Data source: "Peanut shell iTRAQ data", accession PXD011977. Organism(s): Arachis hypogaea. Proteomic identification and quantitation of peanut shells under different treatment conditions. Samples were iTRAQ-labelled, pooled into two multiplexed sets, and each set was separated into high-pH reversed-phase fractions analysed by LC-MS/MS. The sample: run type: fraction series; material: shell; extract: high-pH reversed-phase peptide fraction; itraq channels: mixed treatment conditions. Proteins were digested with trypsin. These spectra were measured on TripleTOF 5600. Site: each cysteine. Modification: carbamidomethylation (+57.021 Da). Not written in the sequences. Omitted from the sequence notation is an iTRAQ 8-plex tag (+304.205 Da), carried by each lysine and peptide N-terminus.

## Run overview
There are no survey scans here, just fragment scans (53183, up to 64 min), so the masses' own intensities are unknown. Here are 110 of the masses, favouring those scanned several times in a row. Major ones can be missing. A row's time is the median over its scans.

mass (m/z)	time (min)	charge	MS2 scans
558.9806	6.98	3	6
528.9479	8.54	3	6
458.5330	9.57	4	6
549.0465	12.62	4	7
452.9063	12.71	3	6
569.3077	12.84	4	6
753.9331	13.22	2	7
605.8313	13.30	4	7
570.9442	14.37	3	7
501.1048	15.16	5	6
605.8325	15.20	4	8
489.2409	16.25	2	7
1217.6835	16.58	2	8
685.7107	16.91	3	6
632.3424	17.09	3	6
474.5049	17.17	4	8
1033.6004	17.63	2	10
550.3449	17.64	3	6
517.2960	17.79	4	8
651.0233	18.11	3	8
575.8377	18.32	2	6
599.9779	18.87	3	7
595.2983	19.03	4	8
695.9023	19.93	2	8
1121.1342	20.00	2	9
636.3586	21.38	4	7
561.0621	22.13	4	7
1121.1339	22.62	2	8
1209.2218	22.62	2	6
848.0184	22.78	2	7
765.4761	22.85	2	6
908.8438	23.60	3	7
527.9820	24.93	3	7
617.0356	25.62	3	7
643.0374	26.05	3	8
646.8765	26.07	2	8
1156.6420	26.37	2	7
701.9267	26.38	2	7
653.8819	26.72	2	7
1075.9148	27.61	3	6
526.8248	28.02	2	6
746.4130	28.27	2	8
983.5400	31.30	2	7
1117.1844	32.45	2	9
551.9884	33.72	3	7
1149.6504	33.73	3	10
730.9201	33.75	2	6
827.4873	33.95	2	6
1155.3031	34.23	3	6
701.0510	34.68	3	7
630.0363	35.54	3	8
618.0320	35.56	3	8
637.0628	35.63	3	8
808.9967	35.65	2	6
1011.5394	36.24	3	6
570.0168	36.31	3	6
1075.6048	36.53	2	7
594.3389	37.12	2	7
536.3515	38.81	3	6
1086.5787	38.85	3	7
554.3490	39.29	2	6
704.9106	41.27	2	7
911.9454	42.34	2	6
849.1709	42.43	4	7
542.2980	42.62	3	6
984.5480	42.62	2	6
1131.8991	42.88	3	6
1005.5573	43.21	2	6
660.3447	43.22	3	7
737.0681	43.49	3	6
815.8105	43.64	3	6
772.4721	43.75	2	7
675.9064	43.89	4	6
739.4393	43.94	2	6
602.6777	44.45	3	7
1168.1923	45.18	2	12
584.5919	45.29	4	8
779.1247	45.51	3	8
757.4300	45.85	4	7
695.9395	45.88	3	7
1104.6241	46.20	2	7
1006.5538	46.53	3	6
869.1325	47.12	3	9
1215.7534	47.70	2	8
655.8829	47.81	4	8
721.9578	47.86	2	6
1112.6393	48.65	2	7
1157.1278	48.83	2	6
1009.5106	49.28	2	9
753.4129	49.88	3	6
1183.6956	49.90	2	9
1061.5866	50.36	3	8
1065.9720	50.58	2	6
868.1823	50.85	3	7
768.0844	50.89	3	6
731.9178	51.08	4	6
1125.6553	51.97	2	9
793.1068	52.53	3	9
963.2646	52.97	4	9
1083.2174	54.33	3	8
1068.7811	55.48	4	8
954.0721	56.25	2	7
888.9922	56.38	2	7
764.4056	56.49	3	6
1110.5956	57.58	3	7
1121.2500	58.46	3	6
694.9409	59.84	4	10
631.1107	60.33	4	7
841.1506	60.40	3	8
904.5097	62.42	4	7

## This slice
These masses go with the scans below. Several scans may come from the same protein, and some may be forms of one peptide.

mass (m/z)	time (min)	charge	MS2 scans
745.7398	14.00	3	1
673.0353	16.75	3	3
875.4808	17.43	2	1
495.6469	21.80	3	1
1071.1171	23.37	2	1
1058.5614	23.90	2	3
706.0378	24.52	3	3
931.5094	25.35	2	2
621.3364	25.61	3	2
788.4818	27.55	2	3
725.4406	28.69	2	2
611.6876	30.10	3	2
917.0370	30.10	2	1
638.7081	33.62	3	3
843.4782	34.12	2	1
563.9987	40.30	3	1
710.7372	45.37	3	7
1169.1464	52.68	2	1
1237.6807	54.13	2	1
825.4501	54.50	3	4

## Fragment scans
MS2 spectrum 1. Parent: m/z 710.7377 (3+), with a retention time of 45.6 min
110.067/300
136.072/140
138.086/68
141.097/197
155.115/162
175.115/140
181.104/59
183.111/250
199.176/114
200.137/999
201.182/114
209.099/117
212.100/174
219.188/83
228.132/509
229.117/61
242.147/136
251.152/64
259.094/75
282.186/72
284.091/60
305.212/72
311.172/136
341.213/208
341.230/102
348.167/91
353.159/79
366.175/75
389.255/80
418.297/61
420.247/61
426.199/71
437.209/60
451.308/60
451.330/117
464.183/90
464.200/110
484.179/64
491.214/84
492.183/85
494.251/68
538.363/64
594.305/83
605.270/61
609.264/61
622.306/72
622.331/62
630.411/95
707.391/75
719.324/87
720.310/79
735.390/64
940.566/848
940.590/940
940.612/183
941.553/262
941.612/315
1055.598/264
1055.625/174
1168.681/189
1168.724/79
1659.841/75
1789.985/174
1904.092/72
Shortlist: none found

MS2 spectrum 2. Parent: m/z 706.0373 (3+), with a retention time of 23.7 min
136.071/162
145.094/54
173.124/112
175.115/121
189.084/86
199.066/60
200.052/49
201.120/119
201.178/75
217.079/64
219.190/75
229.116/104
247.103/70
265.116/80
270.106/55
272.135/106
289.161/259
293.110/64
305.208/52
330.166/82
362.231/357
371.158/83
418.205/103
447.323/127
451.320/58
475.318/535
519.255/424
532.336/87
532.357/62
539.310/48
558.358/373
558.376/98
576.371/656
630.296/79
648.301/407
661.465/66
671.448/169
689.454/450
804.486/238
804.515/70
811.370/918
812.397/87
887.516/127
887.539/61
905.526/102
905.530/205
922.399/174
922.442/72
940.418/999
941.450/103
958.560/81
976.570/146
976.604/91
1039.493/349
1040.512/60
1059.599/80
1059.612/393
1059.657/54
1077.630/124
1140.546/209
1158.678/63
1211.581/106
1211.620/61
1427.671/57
Shortlist:
1. GITIN(+0.98)TATVEYETENR (prob. 99%)
Peak annotations: y2-NH3 272.14, y2 289.16, int TIN(+0.98) 330.17, b1 362.23, y3 418.21, a2 447.32, b2 475.32, y4 519.26, b3-H2O 558.36, b3 576.37, y5-H2O 630.30, y5 648.30, b4-H2O 671.45, b4 689.45, b5 804.49, y6 811.37, y14-H2O++ 812.40, b6-H2O 887.52, b6 905.53, y7-H2O 922.40, y7 940.42, b7-H2O 958.56, b7 976.57, y8 1039.49, b8-H2O 1059.60, b8 1077.63, y9 1140.55, b9-H2O 1158.68, y10 1211.58

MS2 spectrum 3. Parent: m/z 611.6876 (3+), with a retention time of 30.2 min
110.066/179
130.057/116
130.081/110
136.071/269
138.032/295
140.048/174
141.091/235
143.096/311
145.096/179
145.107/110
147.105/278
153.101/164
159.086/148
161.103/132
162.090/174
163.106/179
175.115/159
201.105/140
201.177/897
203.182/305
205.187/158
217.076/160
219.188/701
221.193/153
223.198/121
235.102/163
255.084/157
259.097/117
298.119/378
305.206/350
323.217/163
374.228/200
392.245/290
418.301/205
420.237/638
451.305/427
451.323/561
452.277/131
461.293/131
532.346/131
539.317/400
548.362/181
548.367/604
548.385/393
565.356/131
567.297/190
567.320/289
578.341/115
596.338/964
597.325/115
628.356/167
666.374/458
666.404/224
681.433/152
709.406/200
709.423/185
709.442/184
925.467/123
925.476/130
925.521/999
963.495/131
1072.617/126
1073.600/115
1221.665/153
Shortlist:
1. SFGITDFVNPK (prob. 99%)
Peak annotations: b1 392.25, y1 451.32, b2 539.32, y2 548.37, b3 596.34, b4 709.42, b6 925.48

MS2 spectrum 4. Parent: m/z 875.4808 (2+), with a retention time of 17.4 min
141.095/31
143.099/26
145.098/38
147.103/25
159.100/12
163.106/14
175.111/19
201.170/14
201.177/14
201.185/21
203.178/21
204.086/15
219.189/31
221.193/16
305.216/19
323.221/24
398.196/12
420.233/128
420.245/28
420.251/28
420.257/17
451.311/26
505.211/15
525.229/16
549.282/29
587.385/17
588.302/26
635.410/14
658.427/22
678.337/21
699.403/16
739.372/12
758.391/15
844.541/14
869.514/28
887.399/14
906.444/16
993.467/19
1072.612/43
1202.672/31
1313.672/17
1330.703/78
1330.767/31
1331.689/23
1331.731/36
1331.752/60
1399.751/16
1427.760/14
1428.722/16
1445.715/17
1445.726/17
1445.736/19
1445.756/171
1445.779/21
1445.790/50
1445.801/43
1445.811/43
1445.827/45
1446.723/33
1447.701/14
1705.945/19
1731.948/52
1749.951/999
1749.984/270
Shortlist:
1. N(+0.98)EEGGNSVATVVLR (prob. 65%)
Peak annotations: intact tag 305.22, b1 420.25, b2 549.28, y5 587.39, y6 658.43, b3 678.34, y8 844.54, y11 1072.61, y13-NH3 1313.67, y13 1330.70, b12-NH3 1445.72

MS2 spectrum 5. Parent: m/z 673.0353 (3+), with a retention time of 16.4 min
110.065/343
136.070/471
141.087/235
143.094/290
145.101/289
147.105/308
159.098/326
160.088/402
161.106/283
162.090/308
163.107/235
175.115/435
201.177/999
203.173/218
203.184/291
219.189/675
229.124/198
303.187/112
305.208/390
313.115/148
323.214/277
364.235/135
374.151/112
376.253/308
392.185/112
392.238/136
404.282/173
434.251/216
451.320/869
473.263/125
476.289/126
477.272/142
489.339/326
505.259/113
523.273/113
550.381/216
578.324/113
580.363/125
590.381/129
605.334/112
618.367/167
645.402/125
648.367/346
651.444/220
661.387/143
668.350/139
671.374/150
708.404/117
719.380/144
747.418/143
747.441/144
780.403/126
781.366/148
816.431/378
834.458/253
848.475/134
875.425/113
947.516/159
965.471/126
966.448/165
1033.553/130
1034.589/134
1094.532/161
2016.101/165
Shortlist:
1. AIEESMEGSGATVK (prob. 99%)
Peak annotations: b1 376.25, y1 451.32, b2 489.34, y2 550.38, a3 590.38, b3 618.37, y3 651.44, b4 747.42, b5-H2O 816.43, b5 834.46, y8-H2O 1034.59, b7 1094.53

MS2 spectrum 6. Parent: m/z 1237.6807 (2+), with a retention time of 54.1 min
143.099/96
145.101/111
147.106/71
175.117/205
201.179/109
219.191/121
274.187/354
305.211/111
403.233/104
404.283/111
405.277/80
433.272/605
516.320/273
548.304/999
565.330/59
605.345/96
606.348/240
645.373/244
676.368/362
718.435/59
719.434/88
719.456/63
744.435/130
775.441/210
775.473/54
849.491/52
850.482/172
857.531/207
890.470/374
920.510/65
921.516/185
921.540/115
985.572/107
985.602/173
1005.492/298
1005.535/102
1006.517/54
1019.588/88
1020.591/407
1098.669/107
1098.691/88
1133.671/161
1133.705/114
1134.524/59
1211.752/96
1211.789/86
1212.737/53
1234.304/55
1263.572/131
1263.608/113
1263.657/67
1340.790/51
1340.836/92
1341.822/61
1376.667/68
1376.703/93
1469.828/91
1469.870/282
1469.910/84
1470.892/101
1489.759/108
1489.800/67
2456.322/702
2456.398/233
Shortlist:
1. QDQVDDEELLQLVELEVR (prob. 99%)
Peak annotations: y1 175.12, y2 274.19, y3 403.23, a1 405.28, b1 433.27, y4 516.32, b2 548.30, y5 645.37, b3 676.37, y6 744.44, b4 775.44, y7 857.53, b5 890.47, y8 985.57, b6 1005.49, y9 1098.67, b7 1134.52, y10 1211.75, b8 1263.57, y11 1340.79, b9 1376.67, y12 1469.83, b10 1489.76

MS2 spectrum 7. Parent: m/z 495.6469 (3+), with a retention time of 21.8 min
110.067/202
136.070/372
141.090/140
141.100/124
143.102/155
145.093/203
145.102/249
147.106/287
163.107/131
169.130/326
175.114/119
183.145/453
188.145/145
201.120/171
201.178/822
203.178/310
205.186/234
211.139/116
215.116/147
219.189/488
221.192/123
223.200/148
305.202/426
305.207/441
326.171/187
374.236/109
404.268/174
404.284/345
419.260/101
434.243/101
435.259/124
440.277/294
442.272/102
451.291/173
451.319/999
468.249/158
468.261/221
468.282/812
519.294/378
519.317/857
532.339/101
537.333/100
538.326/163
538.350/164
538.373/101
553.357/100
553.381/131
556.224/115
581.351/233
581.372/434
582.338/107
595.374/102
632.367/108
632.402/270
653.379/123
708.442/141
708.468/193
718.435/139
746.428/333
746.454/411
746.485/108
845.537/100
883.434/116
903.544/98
Shortlist:
1. YLPVGSLK (prob. 99%)
Peak annotations: y5++ 404.27, a1 440.28, y1 451.32, b1 468.28, a2 553.36, b2 581.35, y4 708.47, b6-H2O 903.54

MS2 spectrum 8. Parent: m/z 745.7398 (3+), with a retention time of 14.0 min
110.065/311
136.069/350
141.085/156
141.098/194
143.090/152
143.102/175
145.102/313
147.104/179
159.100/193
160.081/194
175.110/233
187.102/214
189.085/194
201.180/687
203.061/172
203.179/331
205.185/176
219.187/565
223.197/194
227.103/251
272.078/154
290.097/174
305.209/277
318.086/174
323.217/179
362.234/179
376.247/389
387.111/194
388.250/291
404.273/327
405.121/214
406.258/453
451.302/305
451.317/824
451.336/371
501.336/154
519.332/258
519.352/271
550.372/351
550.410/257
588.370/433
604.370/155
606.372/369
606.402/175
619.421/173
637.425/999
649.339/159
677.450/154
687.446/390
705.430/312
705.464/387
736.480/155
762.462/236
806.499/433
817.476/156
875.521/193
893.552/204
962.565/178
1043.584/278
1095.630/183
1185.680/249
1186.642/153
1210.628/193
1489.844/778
Shortlist:
1. TLSVTSSDDSSDVSVK (prob. 99%)
Peak annotations: int SSD 290.10, b1 406.26, y1 451.32, b2-H2O 501.34, b2 519.35, b3-H2O 588.37, b3 606.37, y3 637.43, b4-H2O 687.45, y4 736.48, b5 806.50, b6-H2O 875.52, b7-H2O 962.57, b9 1210.63

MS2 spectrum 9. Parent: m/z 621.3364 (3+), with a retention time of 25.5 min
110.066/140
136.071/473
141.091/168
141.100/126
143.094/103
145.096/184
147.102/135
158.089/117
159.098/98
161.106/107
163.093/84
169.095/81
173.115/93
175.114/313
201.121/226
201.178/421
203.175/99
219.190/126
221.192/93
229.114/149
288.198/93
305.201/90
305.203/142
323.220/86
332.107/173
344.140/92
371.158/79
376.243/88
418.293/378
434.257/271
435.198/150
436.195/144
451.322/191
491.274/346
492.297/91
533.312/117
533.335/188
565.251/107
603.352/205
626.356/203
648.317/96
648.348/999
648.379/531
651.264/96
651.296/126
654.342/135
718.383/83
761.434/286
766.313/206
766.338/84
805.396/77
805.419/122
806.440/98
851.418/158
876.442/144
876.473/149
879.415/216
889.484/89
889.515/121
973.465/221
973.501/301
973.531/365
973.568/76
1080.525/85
Shortlist:
1. LDDLQPASDEVISR (prob. 99%)
Peak annotations: int SDE 332.11, int PASD 371.16, b1 418.29, y5 603.35, b3 648.35, y6 718.38, b4 761.43, y7 805.40, y8 876.44, b5 889.48, y9 973.50

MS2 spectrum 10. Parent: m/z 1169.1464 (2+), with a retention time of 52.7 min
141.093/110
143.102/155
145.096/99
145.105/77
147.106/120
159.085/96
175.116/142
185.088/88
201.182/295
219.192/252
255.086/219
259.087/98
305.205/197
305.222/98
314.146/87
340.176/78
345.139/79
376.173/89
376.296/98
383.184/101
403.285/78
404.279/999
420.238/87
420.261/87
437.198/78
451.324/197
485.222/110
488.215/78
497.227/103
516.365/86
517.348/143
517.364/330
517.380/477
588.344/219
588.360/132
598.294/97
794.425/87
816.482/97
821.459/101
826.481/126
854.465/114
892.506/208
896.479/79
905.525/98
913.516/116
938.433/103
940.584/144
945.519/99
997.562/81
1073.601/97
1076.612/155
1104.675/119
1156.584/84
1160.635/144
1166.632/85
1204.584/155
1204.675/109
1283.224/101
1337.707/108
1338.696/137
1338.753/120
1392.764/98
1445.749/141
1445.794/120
Shortlist:
1. VLPYDQLMQELDVTNVR (prob. 90%)
Peak annotations: y1 175.12, b1 404.28, int DQLM 488.22, b2 517.36, y5 588.34, b5 892.51, y8 945.52, y10 1204.58, b9 1392.76, y12 1445.75

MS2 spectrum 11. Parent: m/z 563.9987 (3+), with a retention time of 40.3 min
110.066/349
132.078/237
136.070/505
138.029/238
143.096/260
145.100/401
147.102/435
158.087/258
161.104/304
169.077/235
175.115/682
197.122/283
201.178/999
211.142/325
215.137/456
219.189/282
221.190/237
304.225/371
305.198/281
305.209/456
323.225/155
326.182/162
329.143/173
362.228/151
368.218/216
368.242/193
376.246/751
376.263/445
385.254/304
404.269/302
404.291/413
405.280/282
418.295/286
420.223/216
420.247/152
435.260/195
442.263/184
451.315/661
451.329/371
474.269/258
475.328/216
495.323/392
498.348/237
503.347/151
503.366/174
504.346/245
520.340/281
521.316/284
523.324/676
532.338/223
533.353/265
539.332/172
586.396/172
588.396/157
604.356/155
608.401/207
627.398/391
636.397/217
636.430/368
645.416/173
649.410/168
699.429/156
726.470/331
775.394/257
Shortlist:
1. AFLVNDVELPIR (prob. 30%)
Peak annotations: intact tag 305.21, b1 376.25, y3 385.25, a2 495.32, y4 498.35, b2 523.32, a3 608.40, b3 636.40

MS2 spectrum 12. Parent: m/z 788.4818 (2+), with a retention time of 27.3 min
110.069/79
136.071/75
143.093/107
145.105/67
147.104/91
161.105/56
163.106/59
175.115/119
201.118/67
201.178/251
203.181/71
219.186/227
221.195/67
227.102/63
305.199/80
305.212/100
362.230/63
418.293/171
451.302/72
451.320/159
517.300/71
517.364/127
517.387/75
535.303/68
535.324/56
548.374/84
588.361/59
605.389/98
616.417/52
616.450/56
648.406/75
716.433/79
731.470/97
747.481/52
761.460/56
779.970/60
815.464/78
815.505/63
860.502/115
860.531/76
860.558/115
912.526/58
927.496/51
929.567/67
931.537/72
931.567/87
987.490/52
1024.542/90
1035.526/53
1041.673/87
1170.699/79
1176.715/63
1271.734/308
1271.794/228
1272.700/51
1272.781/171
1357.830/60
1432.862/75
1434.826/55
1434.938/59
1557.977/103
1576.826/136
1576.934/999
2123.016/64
Shortlist:
1. TELLVQAQLTR (prob. 90%)
Peak annotations: y1 175.12, intact tag 305.21, y4 517.30, b2 535.30, b4 761.46, precursor-NH3++ 779.97, y7 815.46, b5 860.53, y10 1170.70

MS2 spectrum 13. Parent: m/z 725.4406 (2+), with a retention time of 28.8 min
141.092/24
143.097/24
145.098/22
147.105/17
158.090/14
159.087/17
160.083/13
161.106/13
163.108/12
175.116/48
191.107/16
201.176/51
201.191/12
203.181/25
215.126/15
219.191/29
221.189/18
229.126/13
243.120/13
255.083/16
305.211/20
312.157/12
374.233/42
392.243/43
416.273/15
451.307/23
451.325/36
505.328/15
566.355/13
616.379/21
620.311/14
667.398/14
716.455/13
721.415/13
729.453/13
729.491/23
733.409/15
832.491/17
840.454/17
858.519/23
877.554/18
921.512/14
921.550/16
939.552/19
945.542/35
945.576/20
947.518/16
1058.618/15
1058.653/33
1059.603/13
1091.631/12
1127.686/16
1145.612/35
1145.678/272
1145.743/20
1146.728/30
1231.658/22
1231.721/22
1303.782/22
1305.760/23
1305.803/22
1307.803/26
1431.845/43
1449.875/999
Shortlist:
1. SLSELSIGLAR (prob. 90%)
Peak annotations: y1-NH3 158.09, y1 175.12, y2-NH3 229.13, intact tag 305.21, b1 392.24, b2 505.33, y6 616.38, b4 721.42, y7 729.45, y8 858.52, b6 921.51, y9 945.54, y10 1058.62, b8 1091.63

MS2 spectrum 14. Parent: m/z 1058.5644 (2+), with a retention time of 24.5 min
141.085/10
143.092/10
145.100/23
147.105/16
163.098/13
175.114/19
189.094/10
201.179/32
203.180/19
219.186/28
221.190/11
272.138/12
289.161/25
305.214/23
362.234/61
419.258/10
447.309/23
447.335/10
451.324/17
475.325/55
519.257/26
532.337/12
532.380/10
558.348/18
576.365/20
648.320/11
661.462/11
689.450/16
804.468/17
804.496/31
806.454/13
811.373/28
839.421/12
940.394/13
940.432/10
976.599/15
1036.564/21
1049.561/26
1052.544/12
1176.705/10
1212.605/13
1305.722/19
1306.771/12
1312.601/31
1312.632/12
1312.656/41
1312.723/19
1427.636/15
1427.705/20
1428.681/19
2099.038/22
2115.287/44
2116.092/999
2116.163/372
Same neutral mass as scan 2, in a different charge state. Recurring here: scan 2's b1, b2, b3, b4, b5, y2, y4 and y6.
Shortlist:
1. GITIN(+0.98)TATVEYETENR (prob. 90%)
Peak annotations: y2-NH3 272.14, y2 289.16, intact tag 305.21, b1 362.23, b2 475.33, y4 519.26, b3-H2O 558.35, b3 576.37, b4 689.45, b5 804.47, y6 811.37, y7 940.39, b10 1305.72, y11 1312.60, y12 1427.64

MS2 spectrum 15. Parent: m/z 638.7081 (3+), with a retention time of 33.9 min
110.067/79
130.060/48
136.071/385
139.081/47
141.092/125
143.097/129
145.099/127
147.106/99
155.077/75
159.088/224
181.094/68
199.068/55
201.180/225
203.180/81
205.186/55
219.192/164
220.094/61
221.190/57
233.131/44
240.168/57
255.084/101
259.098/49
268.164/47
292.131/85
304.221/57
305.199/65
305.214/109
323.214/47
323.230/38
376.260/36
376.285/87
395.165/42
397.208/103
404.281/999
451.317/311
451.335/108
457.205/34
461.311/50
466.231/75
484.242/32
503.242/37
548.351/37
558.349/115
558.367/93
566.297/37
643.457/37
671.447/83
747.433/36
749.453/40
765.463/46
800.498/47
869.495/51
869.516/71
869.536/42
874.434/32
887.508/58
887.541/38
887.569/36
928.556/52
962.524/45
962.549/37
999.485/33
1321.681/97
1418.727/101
Shortlist:
1. VPGIESVYQWK (prob. 99%)
Peak annotations: int PGI 268.16, intact tag 305.21, a1 376.29, int PGIE 397.21, b1 404.28, y1 451.32, int PGIES 484.24, b3 558.35, b4 671.45, y3 765.46, b6-H2O 869.50, b6 887.51

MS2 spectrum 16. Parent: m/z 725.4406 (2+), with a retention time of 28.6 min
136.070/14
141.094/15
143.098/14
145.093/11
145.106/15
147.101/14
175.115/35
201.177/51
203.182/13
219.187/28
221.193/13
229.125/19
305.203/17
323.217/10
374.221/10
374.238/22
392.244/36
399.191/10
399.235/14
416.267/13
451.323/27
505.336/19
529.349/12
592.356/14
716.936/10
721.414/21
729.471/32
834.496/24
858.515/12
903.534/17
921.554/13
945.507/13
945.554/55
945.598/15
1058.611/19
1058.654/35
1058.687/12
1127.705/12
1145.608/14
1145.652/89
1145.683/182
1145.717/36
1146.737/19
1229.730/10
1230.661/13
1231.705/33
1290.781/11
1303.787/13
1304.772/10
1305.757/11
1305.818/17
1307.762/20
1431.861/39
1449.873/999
The same precursor as scan 13 and at about the same time. Shared peaks include scan 13's b1, b2, b4, y8 and y9.
Shortlist:
1. SLSELSIGLAR (prob. 90%)
Peak annotations: b1 392.24, y4-NH3 399.24, y4 416.27, b2 505.34, y5 529.35, b3 592.36, precursor-NH3++ 716.94, b4 721.41, y7 729.47, b5 834.50, y8 858.52, b6-H2O 903.53, y9 945.55, precursor 1449.87

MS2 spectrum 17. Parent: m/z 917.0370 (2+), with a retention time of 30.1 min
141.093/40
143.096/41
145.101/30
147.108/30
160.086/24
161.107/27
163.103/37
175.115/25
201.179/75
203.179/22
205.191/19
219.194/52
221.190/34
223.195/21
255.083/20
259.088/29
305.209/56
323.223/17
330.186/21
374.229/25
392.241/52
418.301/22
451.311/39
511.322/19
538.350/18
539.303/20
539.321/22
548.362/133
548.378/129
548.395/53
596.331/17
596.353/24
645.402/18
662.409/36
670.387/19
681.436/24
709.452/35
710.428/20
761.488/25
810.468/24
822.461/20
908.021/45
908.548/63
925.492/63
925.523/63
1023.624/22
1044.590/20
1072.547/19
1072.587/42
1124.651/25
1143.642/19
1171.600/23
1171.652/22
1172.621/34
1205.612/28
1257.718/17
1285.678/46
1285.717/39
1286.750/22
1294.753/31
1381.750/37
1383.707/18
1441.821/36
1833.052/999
The same neutral mass as scan 3, in a different charge state and at about the same time. Recurring here: that scan's b1, b2, b3, b6, y1 and y2.
Shortlist:
1. SFGITDFVNPK (prob. 99%)
Peak annotations: b1 392.24, y1 451.31, a2 511.32, b2 539.32, y2 548.38, b3 596.33, y3 662.41, y4 761.49, b5 810.47, precursor-H2O++ 908.02, y5 908.55, b6 925.49, b7 1072.55, a8 1143.64, b8 1171.65, b9 1285.68, y9 1294.75, y10 1441.82, precursor 1833.05

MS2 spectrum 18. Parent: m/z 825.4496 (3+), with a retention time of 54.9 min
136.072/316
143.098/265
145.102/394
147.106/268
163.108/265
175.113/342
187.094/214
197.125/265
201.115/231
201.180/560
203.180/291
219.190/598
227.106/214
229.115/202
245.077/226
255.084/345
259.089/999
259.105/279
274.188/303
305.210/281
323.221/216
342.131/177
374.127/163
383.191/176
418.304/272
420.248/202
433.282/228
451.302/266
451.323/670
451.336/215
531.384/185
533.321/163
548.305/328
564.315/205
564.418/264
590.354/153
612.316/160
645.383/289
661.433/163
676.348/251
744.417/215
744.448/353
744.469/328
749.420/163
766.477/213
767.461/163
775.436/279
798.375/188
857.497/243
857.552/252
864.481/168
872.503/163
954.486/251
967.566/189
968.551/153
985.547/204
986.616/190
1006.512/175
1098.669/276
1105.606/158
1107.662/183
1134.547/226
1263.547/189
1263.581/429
The same neutral mass as scan 6, at another charge. Shared peaks include scan 6's b1, b2, b4, b7, b8, y2, y6 and y9.
Shortlist:
1. QDQVDDEELLQLVELEVR (prob. 90%)
Peak annotations: y2 274.19, y7-H2O++ 420.25, b1 433.28, b2 548.31, b3 676.35, y6 744.42, b4 775.44, y7 857.50, y8-H2O 967.57, y8-NH3 968.55, y9 1098.67, b7 1134.55, b8 1263.58

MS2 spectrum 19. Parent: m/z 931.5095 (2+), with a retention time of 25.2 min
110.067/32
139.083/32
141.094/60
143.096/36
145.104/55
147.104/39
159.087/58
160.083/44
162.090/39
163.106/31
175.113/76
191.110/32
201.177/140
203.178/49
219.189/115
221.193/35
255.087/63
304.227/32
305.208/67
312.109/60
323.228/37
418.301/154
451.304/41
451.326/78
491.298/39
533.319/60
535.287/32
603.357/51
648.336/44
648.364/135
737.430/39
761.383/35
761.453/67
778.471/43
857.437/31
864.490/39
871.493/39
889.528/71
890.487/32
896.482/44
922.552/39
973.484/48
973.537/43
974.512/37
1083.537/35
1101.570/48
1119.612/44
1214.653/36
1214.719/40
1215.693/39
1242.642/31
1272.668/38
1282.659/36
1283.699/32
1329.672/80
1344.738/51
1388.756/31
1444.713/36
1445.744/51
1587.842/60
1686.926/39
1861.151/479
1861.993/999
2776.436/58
Same neutral mass as scan 9, at another charge and at about the same time. Shared peaks include scan 9's b1, b3, y5 and y9.
Shortlist:
1. LDDLQPASDEVISR (prob. 90%)
Peak annotations: b1 418.30, b2 533.32, y5 603.36, b3 648.36, b4 761.45, b5-H2O 871.49, y9 973.48, y10-H2O 1083.54, y10 1101.57, y11 1214.65, b9-NH3 1242.64, y12 1329.67, y13 1444.71, precursor 1861.99

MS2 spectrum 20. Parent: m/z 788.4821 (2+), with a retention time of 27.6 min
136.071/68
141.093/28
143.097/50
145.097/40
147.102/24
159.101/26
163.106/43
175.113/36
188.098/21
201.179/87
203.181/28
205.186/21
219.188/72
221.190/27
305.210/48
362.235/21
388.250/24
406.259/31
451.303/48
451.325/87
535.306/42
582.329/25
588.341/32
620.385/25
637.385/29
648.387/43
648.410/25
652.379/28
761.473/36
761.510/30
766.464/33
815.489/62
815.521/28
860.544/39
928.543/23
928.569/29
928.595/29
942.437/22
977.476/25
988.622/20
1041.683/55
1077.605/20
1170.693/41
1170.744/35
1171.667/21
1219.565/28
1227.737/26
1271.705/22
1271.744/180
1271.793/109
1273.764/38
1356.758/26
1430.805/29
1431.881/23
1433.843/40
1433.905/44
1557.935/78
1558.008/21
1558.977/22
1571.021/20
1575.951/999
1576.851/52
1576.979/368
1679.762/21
The same precursor as scan 12 and at about the same time. Shared peaks include scan 12's b2, b4, b5 and y10.
Shortlist:
1. TELLVQAQLTR (prob. 90%)
Peak annotations: b1 406.26, b2 535.31, y5 588.34, a3 620.39, b3 648.39, b4 761.47, y7 815.49, b5 860.54, y8 928.57, b6 988.62, y10 1170.69, precursor 1575.95

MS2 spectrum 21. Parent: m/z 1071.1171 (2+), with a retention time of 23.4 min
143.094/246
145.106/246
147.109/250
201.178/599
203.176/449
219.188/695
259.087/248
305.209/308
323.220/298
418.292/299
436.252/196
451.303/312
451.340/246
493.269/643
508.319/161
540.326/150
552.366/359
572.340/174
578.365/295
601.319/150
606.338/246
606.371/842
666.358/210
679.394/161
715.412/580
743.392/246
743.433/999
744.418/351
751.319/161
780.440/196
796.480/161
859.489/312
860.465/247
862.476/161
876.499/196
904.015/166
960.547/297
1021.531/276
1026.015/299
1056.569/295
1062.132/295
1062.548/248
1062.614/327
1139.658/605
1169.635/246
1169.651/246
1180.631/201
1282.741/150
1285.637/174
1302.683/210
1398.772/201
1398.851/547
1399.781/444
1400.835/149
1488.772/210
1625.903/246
Shortlist:
1. MGLHPSEIISGYTK (prob. 99%)
Peak annotations: b1 436.25, b2 493.27, y2 552.37, a3 578.37, b3 606.37, y5 859.49, b8 1169.64, y10 1398.77

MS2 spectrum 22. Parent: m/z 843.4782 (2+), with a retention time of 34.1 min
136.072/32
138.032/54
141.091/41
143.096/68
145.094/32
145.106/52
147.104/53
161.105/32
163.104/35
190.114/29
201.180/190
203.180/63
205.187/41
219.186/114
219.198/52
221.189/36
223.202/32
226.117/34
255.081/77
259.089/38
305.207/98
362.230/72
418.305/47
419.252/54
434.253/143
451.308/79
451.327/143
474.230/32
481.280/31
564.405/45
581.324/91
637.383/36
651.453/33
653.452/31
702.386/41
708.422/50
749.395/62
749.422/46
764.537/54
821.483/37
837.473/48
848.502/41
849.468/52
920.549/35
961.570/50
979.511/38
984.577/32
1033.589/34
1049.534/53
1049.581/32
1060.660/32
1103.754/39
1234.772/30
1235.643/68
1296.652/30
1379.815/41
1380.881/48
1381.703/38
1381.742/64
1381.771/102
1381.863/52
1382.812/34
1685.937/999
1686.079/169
Shortlist:
1. GGPWFEAWK (prob. 90%)
Peak annotations: b1 362.23, b2 419.25, y1 451.33, b4 702.39, y3 708.42, y4 837.47, b5 849.47, b7 1049.53

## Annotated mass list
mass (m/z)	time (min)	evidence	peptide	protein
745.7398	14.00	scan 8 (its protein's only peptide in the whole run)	TLSVTSSDDSSDVSVK	Uncharacterized protein (A0A444ZL02) (rests on one peptide)
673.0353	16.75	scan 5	AIEESMEGSGATVK	J domain-containing protein (A0A445DVT5)
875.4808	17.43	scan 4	N(+0.98)EEGGNSVATVVLR (uncertain)	CCT-theta (A0A445B155), if the peptide is right
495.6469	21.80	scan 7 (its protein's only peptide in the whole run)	YLPVGSLK	FAS1 domain-containing protein (A0A445DDZ5) (rests on one peptide)
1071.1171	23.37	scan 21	MGLHPSEIISGYTK	CCT-theta (A0A445B155)
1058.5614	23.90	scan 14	GITIN(+0.98)TATVEYETENR	Elongation factor Tu (A0A445AB33)
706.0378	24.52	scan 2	GITIN(+0.98)TATVEYETENR	Elongation factor Tu (A0A445AB33)
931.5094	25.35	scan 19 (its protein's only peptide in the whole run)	LDDLQPASDEVISR	Nudix hydrolase domain-containing protein (A0A444XC46) (rests on one peptide)
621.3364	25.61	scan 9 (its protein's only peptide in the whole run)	LDDLQPASDEVISR	Nudix hydrolase domain-containing protein (A0A444XC46) (rests on one peptide)
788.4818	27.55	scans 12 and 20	TELLVQAQLTR	J domain-containing protein (A0A445DVT5)
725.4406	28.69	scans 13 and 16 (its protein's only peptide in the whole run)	SLSELSIGLAR	Alkaline/neutral invertase (A0A6B9VFP4) (rests on one peptide)
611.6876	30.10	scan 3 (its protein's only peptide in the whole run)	SFGITDFVNPK	Alcohol dehydrogenase 1 (A0A444Y8L6) (rests on one peptide)
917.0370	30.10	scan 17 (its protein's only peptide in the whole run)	SFGITDFVNPK	Alcohol dehydrogenase 1 (A0A444Y8L6) (rests on one peptide)
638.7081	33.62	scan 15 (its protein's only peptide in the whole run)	VPGIESVYQWK	Protein CutA (A0A445BTN8) (rests on one peptide)
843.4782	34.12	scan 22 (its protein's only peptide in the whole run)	GGPWFEAWK	Protein CDI (A0A445D7E6) (rests on one peptide)
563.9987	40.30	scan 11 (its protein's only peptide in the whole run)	AFLVNDVELPIR (only a guess)	Acetyltransferase (A0A445ETV0), if the peptide is right (rests on one peptide)
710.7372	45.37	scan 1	unknown	-
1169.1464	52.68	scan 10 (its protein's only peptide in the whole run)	VLPYDQLMQELDVTNVR	PCI domain-containing protein (A0A445DC25) (rests on one peptide)
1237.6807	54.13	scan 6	QDQVDDEELLQLVELEVR	Elongation factor Tu (A0A445AB33)
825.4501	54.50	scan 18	QDQVDDEELLQLVELEVR	Elongation factor Tu (A0A445AB33)

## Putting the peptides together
- Scans 2, 6, 14 and 18: 2 peptides of Elongation factor Tu (Ahy_B03g068713, A0A445AB33). These scans cover residues 140-155 and 218-235 of its 489 residues.
- Scans 5, 12 and 20: 2 peptides of J domain-containing protein (Ahy_A03g013632, A0A445DVT5). These scans cover residues 303-313 and 559-572 of its 707 residues.